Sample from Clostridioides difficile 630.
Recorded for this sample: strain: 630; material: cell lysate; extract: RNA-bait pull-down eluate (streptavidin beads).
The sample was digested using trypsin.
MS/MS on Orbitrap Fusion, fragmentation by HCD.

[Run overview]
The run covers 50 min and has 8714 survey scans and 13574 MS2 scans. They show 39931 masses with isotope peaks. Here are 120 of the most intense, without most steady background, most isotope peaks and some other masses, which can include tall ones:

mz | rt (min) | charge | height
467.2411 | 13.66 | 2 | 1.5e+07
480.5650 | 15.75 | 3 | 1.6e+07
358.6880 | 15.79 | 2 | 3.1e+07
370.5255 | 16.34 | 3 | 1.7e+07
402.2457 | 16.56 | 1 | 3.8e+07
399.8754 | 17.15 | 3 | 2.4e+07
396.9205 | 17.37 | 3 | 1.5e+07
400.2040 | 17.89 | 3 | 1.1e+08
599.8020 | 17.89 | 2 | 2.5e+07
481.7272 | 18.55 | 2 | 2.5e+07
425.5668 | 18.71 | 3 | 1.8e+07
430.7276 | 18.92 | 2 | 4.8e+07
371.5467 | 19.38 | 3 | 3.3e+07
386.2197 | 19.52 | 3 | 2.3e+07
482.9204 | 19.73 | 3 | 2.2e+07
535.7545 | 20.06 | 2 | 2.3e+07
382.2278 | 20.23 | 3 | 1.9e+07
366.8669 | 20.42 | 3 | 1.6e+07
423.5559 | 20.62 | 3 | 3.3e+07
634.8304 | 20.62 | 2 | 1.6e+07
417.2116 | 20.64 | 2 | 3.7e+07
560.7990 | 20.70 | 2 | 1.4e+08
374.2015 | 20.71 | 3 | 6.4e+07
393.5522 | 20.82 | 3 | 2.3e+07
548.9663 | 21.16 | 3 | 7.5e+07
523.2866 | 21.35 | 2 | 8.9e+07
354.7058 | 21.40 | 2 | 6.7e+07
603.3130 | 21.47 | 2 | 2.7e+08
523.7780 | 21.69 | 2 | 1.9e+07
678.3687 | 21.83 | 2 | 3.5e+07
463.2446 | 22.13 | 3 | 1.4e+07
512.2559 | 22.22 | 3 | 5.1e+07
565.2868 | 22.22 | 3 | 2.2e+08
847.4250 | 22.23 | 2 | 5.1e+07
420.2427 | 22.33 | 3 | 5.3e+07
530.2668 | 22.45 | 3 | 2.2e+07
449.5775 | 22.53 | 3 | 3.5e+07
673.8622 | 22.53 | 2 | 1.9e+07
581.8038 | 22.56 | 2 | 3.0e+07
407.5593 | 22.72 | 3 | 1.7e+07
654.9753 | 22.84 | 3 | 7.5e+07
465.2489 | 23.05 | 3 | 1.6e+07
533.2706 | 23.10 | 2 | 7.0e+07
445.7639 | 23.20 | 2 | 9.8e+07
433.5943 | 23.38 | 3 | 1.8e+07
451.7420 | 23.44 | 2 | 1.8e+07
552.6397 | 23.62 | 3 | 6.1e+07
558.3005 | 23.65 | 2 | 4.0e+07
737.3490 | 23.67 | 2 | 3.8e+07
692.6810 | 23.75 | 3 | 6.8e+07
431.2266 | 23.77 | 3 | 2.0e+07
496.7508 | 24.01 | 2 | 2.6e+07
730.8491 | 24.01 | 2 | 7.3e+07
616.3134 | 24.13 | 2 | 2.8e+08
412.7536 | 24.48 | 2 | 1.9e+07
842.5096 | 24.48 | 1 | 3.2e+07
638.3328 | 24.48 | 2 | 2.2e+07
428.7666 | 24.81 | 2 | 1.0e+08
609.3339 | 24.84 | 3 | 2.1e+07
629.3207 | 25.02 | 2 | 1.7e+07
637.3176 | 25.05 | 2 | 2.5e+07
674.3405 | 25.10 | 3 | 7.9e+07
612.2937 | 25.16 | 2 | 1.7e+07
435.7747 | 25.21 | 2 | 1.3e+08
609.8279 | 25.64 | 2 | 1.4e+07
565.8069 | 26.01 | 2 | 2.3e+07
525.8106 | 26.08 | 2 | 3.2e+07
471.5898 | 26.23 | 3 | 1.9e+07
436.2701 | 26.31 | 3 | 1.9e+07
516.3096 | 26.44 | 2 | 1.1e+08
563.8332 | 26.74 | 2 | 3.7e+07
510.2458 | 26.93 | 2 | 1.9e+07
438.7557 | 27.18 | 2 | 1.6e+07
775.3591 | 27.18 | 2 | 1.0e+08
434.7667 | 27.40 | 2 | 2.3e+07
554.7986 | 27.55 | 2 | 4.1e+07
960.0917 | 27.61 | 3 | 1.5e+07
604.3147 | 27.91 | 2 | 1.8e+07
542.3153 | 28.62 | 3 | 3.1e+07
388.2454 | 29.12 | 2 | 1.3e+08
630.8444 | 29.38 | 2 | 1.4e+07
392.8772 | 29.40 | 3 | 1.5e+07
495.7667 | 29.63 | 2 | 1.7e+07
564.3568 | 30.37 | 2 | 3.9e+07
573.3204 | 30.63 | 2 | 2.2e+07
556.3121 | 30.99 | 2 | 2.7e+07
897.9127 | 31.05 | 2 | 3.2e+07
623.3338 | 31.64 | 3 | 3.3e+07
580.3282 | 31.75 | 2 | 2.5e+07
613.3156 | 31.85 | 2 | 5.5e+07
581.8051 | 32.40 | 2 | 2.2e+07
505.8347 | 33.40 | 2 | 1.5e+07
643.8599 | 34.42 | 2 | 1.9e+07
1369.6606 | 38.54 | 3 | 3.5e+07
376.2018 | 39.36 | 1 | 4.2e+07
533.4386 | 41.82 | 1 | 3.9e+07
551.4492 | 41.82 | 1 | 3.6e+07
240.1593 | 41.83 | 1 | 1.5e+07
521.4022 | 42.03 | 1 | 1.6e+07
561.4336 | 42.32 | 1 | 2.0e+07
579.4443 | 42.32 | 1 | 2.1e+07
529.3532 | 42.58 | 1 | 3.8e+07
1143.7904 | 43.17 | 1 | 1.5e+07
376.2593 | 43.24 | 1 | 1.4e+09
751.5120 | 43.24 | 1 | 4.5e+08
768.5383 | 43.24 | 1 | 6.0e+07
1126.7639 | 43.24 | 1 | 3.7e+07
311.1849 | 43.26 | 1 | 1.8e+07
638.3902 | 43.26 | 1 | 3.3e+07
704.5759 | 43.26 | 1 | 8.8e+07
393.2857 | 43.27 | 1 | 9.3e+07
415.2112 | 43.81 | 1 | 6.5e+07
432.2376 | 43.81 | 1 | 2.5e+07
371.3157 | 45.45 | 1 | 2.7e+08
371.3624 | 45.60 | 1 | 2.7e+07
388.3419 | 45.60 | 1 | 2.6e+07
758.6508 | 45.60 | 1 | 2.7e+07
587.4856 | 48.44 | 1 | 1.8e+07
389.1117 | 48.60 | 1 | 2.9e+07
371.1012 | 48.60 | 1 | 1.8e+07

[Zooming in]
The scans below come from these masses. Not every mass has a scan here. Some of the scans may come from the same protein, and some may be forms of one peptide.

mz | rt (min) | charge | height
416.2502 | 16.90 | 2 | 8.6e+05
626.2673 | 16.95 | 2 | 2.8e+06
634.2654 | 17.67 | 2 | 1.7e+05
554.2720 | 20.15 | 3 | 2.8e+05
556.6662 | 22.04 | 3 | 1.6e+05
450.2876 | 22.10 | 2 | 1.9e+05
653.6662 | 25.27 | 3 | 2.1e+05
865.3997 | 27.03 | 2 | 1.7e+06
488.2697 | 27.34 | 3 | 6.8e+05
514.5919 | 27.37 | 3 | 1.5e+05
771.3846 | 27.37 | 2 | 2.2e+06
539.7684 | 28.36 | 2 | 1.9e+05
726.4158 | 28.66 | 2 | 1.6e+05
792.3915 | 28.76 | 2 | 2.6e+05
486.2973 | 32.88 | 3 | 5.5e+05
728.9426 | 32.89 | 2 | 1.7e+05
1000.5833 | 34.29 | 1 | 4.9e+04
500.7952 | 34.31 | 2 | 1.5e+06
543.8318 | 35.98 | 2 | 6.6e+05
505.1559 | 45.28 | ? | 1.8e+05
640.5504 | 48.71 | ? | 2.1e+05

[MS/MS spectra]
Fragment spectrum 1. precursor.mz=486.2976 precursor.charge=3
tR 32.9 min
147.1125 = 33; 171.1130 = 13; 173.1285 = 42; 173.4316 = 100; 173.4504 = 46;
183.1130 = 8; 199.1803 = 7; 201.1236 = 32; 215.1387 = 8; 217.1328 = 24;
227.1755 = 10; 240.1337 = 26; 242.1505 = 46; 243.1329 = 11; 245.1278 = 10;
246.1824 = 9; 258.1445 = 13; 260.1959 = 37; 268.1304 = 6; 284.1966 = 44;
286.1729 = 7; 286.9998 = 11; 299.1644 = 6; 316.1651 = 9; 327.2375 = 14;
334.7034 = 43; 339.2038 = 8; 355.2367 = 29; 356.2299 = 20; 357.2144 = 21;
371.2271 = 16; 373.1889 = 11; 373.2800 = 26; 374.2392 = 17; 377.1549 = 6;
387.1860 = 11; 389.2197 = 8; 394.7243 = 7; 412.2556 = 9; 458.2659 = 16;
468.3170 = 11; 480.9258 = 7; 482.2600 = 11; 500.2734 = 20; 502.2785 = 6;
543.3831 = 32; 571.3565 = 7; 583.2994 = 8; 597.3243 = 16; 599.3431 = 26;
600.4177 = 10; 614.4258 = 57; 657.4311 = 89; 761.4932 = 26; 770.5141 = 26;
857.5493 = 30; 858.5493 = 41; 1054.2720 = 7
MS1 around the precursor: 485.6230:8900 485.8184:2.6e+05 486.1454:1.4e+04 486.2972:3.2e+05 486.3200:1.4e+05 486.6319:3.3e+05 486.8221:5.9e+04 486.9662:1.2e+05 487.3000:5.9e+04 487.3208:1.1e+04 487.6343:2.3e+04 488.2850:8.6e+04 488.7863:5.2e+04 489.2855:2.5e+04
Top hit: IEKEVPFAGILLK, probability 0.99
Peak labels:
147.1125	y1
215.1387	a2
242.1505	int. AGI
243.1329	b2
260.1959	y2
284.1966	int. GIL
316.1651	int. PFA
339.2038	int. KEV-H2O
357.2144	int. KEV
371.2271	b3
373.1889	int. PFAG
373.2800	y3
387.1860	int. EKE
389.2197	int. FAGI
482.2600	b4-H2O
500.2734	b4
543.3831	y5
599.3431	b5
614.4258	y6
761.4932	y7
858.5493	y8

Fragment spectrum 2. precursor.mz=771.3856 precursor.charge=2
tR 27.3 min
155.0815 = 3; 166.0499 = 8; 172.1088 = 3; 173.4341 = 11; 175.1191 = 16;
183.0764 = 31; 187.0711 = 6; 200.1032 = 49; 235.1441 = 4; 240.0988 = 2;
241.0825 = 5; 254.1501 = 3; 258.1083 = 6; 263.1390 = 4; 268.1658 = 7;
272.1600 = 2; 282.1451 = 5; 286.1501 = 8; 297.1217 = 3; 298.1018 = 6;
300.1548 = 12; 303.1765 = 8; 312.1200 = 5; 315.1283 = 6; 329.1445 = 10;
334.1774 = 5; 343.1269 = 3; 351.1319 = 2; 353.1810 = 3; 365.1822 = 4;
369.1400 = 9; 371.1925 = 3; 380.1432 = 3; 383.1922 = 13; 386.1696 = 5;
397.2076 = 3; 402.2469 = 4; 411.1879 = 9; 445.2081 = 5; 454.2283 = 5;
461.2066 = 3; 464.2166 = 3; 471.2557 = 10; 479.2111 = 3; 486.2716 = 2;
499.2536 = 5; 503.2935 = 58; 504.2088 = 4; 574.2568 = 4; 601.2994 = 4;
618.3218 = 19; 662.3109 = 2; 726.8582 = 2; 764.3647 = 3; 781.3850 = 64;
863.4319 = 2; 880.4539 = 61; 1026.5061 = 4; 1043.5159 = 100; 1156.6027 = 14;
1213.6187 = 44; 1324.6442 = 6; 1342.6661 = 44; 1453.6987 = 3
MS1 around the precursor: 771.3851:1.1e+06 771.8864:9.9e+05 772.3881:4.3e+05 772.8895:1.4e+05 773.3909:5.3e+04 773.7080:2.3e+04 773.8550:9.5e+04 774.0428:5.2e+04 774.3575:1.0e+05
Top hit: AQEGLYVYDTVQR, probability 0.99
Peak labels:
172.1088	a2
175.1191	y1
183.0764	b2-NH3
187.0711	int. EG
200.1032	b2
235.1441	int. YV-CO
240.0988	int. QE-H2O
258.1083	int. QE
263.1390	int. YV
282.1451	int. EGL-H2O
286.1501	y2-NH3
297.1217	int. QEG-H2O
300.1548	int. EGL
303.1765	y2
312.1200	b3-NH3
315.1283	int. QEG
329.1445	b3
334.1774	int. GLY
369.1400	b4-NH3
380.1432	int. YDT
386.1696	b4
402.2469	y3
471.2557	a5
479.2111	int. VYDT
486.2716	y4-NH3
499.2536	b5
503.2935	y4
601.2994	y5-NH3
618.3218	y5
662.3109	b6
726.8582	y12-H2O++
764.3647	y6-NH3
781.3850	y6
863.4319	y7-NH3
880.4539	y7
1043.5159	y8
1156.6027	y9
1213.6187	y10
1324.6442	y11-H2O
1342.6661	y11
1453.6987	y12-NH3

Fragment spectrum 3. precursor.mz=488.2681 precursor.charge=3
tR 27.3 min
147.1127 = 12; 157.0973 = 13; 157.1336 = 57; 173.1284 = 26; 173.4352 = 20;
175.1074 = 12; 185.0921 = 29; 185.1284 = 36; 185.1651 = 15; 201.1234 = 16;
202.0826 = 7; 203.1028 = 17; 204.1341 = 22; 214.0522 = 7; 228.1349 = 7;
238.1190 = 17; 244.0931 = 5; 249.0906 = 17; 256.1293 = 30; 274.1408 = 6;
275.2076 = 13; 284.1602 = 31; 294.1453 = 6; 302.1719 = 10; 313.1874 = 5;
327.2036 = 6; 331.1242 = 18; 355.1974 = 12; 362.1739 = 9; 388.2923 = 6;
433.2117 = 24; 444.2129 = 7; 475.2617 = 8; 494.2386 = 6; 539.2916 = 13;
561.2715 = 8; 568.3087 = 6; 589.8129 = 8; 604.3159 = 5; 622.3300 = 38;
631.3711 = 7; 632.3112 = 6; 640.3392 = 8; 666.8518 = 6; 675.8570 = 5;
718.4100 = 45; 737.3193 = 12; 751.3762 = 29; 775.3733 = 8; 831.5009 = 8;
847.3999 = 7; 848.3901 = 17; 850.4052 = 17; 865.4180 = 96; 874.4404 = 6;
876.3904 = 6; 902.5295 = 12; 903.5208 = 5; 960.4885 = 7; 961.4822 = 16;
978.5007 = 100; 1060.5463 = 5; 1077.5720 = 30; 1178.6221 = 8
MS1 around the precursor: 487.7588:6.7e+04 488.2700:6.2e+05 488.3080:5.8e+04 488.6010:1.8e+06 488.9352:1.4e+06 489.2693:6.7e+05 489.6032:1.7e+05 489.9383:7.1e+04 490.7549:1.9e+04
Top hit: TM[Oxidation]LAQAISNELKK, probability 0.99
Peak labels:
147.1127	y1
185.0921	b2-CH4SO
249.0906	b2
275.2076	y2
362.1739	b3
388.2923	y3
433.2117	b4
561.2715	b5
568.3087	b6-CH4SO
604.3159	a6
631.3711	y5
632.3112	b6
718.4100	y6
831.5009	y7
902.5295	y8
Looks chimeric with: IATTVLNEFRDGK, 3+, precursor 488.60. Ions: b2 185.1284, y2 204.1341, y4 475.2617, y5 622.3300, y6 751.3762, y7 865.4180, y8 978.5007, y9 1077.5720, y10 1178.6221

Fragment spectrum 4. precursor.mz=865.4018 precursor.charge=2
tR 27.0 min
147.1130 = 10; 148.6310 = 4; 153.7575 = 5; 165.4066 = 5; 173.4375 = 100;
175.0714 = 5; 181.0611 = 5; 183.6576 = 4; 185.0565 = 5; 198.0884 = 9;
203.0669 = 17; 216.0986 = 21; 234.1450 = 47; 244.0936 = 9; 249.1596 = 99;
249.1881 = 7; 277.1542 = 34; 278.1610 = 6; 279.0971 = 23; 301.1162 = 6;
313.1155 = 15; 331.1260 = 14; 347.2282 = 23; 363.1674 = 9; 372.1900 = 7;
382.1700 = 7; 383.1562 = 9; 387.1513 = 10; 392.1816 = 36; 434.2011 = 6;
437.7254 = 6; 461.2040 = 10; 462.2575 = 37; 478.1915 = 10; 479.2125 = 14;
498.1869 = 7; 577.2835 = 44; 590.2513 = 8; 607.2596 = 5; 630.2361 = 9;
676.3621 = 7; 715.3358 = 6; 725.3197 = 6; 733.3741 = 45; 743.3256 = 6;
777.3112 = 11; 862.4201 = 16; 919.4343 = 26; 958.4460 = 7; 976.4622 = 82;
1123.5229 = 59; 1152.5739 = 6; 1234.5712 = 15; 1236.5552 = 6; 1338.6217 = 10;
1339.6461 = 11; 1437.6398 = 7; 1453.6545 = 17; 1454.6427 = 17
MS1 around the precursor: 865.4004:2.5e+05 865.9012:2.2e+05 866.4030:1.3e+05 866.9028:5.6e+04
Top hit: LYDSQFGGEGVDDISK, probability 0.99
Peak labels:
147.1130	y1
175.0714	int. DS-CO
185.0565	int. DS-H2O
198.0884	int. SQ-H2O
203.0669	int. DS
216.0986	int. SQ
234.1450	y2
244.0936	int. GGE
249.1596	a2
277.1542	b2
279.0971	int. YD
301.1162	int. GGEG
313.1155	int. DSQ-H2O
331.1260	int. DSQ
347.2282	y3
363.1674	int. SQF
387.1513	int. GVDD
392.1816	b3
461.2040	b4-H2O
462.2575	y4
478.1915	int. DSQF
479.2125	b4
577.2835	y5
590.2513	b5-NH3
676.3621	y6
733.3741	y7
862.4201	y8
919.4343	y9
958.4460	y10-H2O
976.4622	y10
1123.5229	y11
1234.5712	y12-NH3
1338.6217	y13
1453.6545	y14

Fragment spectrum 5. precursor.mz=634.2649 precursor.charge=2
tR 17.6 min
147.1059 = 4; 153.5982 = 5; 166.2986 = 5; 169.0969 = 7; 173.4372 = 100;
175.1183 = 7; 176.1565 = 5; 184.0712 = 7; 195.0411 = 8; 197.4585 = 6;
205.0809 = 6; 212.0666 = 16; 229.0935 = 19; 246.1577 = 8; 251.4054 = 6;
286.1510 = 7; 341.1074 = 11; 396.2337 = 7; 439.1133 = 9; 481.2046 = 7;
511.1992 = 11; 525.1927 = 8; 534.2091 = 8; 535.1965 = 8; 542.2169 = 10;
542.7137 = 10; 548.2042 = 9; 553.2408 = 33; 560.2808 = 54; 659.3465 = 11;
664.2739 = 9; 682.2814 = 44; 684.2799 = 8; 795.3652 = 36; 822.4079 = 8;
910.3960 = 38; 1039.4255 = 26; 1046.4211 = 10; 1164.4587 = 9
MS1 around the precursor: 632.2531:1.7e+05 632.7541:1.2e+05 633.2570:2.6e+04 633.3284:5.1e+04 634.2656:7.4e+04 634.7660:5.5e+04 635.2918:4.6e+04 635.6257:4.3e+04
Top hit: NNEDIESM[Dioxidation]QR, probability 0.85
Peak labels:
175.1183	y1
212.0666	b2-NH3
229.0935	b2
286.1510	y2-NH3
341.1074	b3-NH3
553.2408	y4
664.2739	y5-H2O
682.2814	y5
795.3652	y6
910.3960	y7
1039.4255	y8

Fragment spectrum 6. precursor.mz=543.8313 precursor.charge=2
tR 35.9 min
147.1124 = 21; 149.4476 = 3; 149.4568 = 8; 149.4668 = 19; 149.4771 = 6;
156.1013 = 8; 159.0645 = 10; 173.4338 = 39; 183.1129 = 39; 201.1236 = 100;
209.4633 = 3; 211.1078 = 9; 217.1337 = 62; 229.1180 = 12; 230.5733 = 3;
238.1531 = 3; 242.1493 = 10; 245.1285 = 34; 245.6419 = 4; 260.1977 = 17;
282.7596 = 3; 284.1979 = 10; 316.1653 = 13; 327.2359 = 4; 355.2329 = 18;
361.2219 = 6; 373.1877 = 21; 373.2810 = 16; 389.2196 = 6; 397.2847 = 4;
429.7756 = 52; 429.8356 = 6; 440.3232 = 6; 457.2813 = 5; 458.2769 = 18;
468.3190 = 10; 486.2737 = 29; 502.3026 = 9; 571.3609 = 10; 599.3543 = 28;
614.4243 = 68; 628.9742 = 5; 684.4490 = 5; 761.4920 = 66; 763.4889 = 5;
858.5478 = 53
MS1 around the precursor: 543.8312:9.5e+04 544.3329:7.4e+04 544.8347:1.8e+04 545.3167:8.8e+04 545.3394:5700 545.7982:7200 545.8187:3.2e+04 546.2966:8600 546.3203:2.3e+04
Compared with scan 1, this peptide measures about 370.22 Da lighter. The peaks in common include scan 1's y1, y2, y3, y6, y7 and y8. Moved by the same mass: scan 1's b5 to 229.1180 (b2 here).
Top hit: EVPFAGILLK, probability 0.90
Peak labels:
147.1124	y1
201.1236	a2
211.1078	b2-H2O
217.1337	int. PF-CO
229.1180	b2
242.1493	int. AGI
245.1285	int. PF
260.1977	y2
284.1979	int. GIL
316.1653	int. PFA
355.2329	int. AGIL
373.1877	int. PFAG
373.2810	y3
389.2196	int. FAGI
429.7756	y8++
486.2737	int. PFAGI
599.3543	int. PFAGIL
614.4243	y6
761.4920	y7
858.5478	y8

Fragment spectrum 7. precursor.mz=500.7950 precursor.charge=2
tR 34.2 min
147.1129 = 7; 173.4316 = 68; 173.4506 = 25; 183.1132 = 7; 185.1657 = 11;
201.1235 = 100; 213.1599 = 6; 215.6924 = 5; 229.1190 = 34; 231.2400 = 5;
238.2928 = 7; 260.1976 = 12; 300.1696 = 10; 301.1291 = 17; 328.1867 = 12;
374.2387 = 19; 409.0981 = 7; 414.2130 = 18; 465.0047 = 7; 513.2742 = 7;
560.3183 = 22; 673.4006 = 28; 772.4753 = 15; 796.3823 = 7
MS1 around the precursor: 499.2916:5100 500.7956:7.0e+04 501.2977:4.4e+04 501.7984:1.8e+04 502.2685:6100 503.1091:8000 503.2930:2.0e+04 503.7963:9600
Top hit: DLVIWNIK, probability 0.99
Peak labels:
147.1129	y1
185.1657	int. LV-CO
201.1235	a2
213.1599	int. LV
229.1190	b2
260.1976	y2
300.1696	int. IW
301.1291	int. WN
328.1867	b3
374.2387	y3
414.2130	int. IWN
560.3183	y4
673.4006	y5
772.4753	y6

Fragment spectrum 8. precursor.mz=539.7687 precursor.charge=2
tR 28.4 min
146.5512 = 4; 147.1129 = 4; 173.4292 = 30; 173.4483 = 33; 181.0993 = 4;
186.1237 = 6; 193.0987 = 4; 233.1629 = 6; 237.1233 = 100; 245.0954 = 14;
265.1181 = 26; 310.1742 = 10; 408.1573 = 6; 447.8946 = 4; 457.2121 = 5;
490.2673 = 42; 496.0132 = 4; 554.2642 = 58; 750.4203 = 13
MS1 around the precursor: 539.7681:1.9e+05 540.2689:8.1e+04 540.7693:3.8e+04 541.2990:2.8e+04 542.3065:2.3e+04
Top hit: TYFIPM[Oxidation]YK, probability 0.99
Peak labels:
147.1129	y1
237.1233	a2
245.0954	int. PM[Oxidation]
265.1181	b2
310.1742	y2
408.1573	int. PM[Oxidation]Y
457.2121	y3
490.2673	y4-CH4SO
554.2642	y4
750.4203	y6-CH4SO

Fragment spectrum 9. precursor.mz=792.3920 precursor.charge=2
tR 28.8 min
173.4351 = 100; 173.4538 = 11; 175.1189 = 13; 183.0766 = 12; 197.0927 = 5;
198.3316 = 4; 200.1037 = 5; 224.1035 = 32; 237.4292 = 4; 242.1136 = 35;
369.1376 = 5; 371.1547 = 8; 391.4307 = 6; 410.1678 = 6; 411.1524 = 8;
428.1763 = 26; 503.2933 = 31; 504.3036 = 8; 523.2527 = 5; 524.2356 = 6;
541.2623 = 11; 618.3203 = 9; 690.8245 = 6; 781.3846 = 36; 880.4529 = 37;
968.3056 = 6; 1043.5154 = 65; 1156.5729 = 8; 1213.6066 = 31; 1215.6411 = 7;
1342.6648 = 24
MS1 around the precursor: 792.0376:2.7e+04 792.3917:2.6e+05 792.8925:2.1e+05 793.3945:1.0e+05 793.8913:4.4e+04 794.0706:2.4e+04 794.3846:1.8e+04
Compared with scan 2, this peptide measures about 42.01 Da heavier. The peaks in common include scan 2's y1, y4, y5, y6, y7, y8 and y11. Moved by the same mass: scan 2's b2 to 242.1136, b3 to 371.1547, b4 to 428.1763, b5 to 541.2623.
Top hit: [Acetyl]-AQEGLYVYDTVQR, probability 0.75
Peak labels:
175.1189	y1
224.1035	b2-H2O
242.1136	b2
371.1547	b3
410.1678	b4-H2O
411.1524	b4-NH3
428.1763	b4
503.2933	y4
523.2527	b5-H2O
524.2356	b5-NH3
541.2623	b5
618.3203	y5
781.3846	y6
880.4529	y7
1043.5154	y8
1342.6648	y11

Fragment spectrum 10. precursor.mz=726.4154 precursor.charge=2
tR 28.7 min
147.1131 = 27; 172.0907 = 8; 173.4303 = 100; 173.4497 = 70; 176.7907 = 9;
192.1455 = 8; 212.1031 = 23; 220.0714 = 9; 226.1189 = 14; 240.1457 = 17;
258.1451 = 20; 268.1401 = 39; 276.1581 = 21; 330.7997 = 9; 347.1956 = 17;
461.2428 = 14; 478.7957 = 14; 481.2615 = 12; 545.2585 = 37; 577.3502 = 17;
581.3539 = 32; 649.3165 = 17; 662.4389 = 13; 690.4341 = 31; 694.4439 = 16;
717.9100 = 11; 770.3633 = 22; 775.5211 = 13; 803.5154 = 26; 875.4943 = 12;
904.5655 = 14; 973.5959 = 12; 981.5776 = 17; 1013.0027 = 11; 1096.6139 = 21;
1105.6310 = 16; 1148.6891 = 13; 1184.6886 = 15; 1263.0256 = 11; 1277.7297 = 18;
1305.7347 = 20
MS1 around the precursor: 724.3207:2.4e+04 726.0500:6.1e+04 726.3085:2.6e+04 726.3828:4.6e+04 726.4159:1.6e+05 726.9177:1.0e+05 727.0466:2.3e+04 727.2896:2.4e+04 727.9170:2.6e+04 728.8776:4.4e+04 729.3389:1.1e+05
Top hit: [Gln->pyro-Glu]-QRPIVIITSNAEK, probability 0.99
Peak labels:
147.1131	y1
240.1457	a2
258.1451	y2-H2O
268.1401	b2
276.1581	y2
347.1956	y3
461.2428	y4
577.3502	b5
649.3165	y6
662.4389	a6
690.4341	b6
717.9100	parent-NH3++
775.5211	a7
803.5154	b7
875.4943	y8
904.5655	b8
973.5959	b9-H2O
1105.6310	b10
1184.6886	y11
1277.7297	a12
1305.7347	b12

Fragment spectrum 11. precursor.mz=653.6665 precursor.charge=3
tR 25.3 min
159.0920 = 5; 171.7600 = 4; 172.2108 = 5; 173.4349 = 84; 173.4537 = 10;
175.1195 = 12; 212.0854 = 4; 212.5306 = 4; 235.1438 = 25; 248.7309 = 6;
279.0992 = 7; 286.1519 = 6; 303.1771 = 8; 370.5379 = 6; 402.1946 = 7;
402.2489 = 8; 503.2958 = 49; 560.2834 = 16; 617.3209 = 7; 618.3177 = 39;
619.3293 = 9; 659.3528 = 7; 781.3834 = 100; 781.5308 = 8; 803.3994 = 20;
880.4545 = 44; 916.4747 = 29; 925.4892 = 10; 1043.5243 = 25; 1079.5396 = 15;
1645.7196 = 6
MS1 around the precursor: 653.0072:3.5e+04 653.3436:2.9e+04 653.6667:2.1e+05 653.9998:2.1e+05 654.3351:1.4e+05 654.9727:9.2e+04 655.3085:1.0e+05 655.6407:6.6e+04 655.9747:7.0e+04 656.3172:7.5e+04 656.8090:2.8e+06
Against scan 2, the neutral mass is about 417.22 Da heavier. Recurring here: scan 2's y1, y2, y3, y4, y5, y6, y7 and y8. Shifted by that mass: that scan's b2 to 617.3209 (b6 here), b4 to 803.3994 (b8 here), b5 to 916.4747 (b9 here), b6 to 1079.5396 (b10 here).
Top hit: STTKAQEGLYVYDTVQR, probability 0.99
Peak labels:
175.1195	y1
279.0992	int. YD
286.1519	y2-NH3
303.1771	y2
402.1946	b8++
402.2489	y3
503.2958	y4
617.3209	b6
618.3177	y5
781.3834	y6
803.3994	b8
880.4545	y7
916.4747	b9
1043.5243	y8
1079.5396	b10

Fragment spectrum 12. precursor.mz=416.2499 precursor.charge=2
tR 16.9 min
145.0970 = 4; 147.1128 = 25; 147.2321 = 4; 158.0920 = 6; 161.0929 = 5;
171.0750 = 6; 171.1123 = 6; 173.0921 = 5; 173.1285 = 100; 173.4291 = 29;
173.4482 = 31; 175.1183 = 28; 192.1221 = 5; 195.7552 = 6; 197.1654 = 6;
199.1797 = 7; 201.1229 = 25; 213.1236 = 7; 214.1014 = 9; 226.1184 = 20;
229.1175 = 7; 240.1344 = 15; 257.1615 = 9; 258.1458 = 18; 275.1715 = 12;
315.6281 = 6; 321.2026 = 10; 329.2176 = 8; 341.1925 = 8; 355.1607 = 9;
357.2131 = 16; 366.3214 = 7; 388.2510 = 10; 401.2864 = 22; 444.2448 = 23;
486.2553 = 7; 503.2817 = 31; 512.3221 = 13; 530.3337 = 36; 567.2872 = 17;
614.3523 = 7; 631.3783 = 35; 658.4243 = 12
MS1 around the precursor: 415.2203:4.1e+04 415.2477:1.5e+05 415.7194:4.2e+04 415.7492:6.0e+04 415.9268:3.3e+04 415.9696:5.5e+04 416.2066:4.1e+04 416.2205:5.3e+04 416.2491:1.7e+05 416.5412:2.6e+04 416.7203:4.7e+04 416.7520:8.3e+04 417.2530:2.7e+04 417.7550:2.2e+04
Top hit: SLKDIQK, probability 0.98
Peak labels:
147.1128	y1
173.1285	a2
201.1229	b2
229.1175	int. DI
257.1615	y2-H2O
258.1458	y2-NH3
275.1715	y2
329.2176	b3
357.2131	int. LKD
388.2510	y3
444.2448	b4
486.2553	y4-NH3
503.2817	y4
614.3523	y5-NH3
631.3783	y5

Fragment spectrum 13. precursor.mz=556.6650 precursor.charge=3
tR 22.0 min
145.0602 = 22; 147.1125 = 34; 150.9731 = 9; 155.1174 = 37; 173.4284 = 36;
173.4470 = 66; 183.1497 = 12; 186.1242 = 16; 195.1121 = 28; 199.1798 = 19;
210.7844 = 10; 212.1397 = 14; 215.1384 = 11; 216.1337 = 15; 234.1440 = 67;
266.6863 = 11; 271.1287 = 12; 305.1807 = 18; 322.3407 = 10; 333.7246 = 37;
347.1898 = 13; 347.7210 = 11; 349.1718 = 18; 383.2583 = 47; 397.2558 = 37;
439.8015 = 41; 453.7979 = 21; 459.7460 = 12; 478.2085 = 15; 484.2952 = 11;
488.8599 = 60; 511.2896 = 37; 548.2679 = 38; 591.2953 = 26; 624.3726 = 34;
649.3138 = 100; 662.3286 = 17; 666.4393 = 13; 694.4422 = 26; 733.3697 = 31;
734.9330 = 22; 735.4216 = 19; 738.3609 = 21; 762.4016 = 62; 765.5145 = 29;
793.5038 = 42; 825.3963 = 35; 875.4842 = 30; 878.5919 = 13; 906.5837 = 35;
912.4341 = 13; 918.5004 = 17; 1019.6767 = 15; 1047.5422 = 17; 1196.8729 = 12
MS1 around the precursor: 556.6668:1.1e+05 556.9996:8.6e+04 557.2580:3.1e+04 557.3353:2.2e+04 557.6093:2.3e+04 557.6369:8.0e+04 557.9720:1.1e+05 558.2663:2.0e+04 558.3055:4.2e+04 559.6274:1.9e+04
Compared with scan 10, this peptide measures about 216.16 Da heavier. Shared peaks include scan 10's y1, y3, y6 and y8. Moved by the same mass: scan 10's b2 to 484.2952 (b4 here), b5 to 793.5038 (b7 here), b6 to 906.5837 (b8 here), b7 to 1019.6767 (b9 here).
Top hit: AKQRPIVIITSNAEK, probability 0.99
Peak labels:
147.1125	y1
234.1440	b4-NH3++
347.1898	y3
347.7210	b6++
397.2558	b7++
453.7979	b8++
484.2952	b4
548.2679	y5
649.3138	y6
666.4393	a6
694.4422	b6
734.9330	y13++
762.4016	y7
765.5145	a7
793.5038	b7
875.4842	y8
878.5919	a8
906.5837	b8
1019.6767	b9

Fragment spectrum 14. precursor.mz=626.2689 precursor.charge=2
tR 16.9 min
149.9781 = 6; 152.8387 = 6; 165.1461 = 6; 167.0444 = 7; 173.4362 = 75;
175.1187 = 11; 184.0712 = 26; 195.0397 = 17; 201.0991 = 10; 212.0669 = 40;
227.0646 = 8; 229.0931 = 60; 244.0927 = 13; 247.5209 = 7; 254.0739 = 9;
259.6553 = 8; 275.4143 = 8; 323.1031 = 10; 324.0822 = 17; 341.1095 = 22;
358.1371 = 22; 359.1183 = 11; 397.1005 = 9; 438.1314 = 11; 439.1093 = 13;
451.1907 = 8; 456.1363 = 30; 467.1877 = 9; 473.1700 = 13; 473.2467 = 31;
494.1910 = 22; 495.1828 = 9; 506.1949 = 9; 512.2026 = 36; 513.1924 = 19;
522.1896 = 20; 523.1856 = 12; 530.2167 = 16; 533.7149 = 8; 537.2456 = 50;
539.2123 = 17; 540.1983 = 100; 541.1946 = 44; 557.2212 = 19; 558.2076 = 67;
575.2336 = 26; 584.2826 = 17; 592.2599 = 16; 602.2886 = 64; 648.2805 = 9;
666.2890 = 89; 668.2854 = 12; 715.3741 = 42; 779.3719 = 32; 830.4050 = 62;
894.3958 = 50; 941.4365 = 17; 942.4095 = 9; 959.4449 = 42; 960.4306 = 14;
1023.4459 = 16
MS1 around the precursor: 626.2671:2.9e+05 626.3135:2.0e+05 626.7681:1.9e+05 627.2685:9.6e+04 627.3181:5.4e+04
Against scan 5, the neutral mass is about 15.99 Da lighter. Shared peaks include scan 5's b2 and y1. Shifted by that mass: scan 5's y4 to 537.2456, y5 to 666.2890, y6 to 779.3719, y7 to 894.3958, y8 to 1023.4459.
Top hit: NNEDIESM[Oxidation]QR, probability 0.99
Peak labels:
175.1187	y1
201.0991	a2
212.0669	b2-NH3
229.0931	b2
341.1095	b3-NH3
358.1371	b3
359.1183	int. NED
456.1363	b4-NH3
473.1700	b4
473.2467	y4-CH4SO
537.2456	y4
602.2886	y5-CH4SO
648.2805	y5-H2O
666.2890	y5
715.3741	y6-CH4SO
779.3719	y6
830.4050	y7-CH4SO
894.3958	y7
959.4449	y8-CH4SO
1023.4459	y8

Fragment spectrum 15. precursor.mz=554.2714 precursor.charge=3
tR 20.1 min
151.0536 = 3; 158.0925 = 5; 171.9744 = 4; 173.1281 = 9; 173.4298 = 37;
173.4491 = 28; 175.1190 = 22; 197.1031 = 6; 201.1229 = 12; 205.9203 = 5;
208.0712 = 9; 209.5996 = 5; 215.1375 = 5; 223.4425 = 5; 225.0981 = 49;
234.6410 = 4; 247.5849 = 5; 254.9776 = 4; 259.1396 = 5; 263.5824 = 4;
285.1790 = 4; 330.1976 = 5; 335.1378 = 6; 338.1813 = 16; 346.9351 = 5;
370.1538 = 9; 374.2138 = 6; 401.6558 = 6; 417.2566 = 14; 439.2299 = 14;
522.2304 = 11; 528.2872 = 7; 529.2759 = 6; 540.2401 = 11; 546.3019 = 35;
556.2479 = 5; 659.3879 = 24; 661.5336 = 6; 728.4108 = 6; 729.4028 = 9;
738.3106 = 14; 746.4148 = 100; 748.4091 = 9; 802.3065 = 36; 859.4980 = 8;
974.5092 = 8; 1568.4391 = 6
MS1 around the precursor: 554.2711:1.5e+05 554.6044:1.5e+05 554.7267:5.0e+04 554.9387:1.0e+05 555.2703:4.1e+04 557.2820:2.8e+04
Top hit: SHIDSM[Oxidation]DISIENKR, probability 0.99
Peak labels:
158.0925	y1-NH3
173.1281	int. IS-CO
175.1190	y1
197.1031	a2
201.1229	int. IS
225.0981	b2
330.1976	y5++
335.1378	b6-H2O++
338.1813	b3
401.6558	b7++
417.2566	y3
522.2304	b5-H2O
528.2872	y4-H2O
529.2759	y4-NH3
540.2401	b5
546.3019	y4
659.3879	y5
728.4108	y6-H2O
746.4148	y6
802.3065	b7
859.4980	y7

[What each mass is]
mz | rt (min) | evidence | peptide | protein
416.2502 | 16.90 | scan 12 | SLKDIQK | ATPase (Q185C3)
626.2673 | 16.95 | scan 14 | NNEDIESM[Oxidation]QR | ATPase (Q185C3)
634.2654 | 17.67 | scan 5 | NNEDIESM[Dioxidation]QR | ATPase (Q185C3)
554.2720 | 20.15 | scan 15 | SHIDSM[Oxidation]DISIENKR | trxB
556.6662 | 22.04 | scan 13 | AKQRPIVIITSNAEK | ATPase (Q185C3)
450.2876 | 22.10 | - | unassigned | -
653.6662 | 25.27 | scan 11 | STTKAQEGLYVYDTVQR | ATPase (Q185C3)
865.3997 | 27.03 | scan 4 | LYDSQFGGEGVDDISK | ATPase (Q185C3)
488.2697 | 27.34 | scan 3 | TM[Oxidation]LAQAISNELKK | ATPase (Q185C3)
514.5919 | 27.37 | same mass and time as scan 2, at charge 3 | AQEGLYVYDTVQR | ATPase (Q185C3)
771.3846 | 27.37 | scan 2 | AQEGLYVYDTVQR | ATPase (Q185C3)
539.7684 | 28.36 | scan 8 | TYFIPM[Oxidation]YK | trxB
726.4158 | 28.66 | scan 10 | [Gln->pyro-Glu]-QRPIVIITSNAEK | ATPase (Q185C3)
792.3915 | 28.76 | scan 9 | [Acetyl]-AQEGLYVYDTVQR (uncertain) | ATPase (Q185C3), if the peptide is right
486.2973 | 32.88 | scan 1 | IEKEVPFAGILLK | ATPase (Q185C3)
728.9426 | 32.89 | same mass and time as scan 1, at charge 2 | IEKEVPFAGILLK | ATPase (Q185C3)
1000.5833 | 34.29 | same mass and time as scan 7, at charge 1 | DLVIWNIK | ATPase (Q185C3)
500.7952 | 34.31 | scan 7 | DLVIWNIK | ATPase (Q185C3)
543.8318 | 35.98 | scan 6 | EVPFAGILLK | ATPase (Q185C3)
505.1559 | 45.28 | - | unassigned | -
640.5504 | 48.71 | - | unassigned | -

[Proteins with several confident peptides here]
- Scans 1, 2, 3, 4, 5, 6, 7, 10, 11, 12, 13 and 14: 11 peptides of ATPase (CD630_22490, Q185C3). These scans cover residues 46-99, 154-168, 219-225 and 249-271 of its 273 residues. Scan 9 may belong here too.
- Scans 8 and 15: 2 peptides of Thioredoxin-disulfide reductase (trxB, Q186P9). These scans cover residues 69-82 and 169-176 of its 295 residues.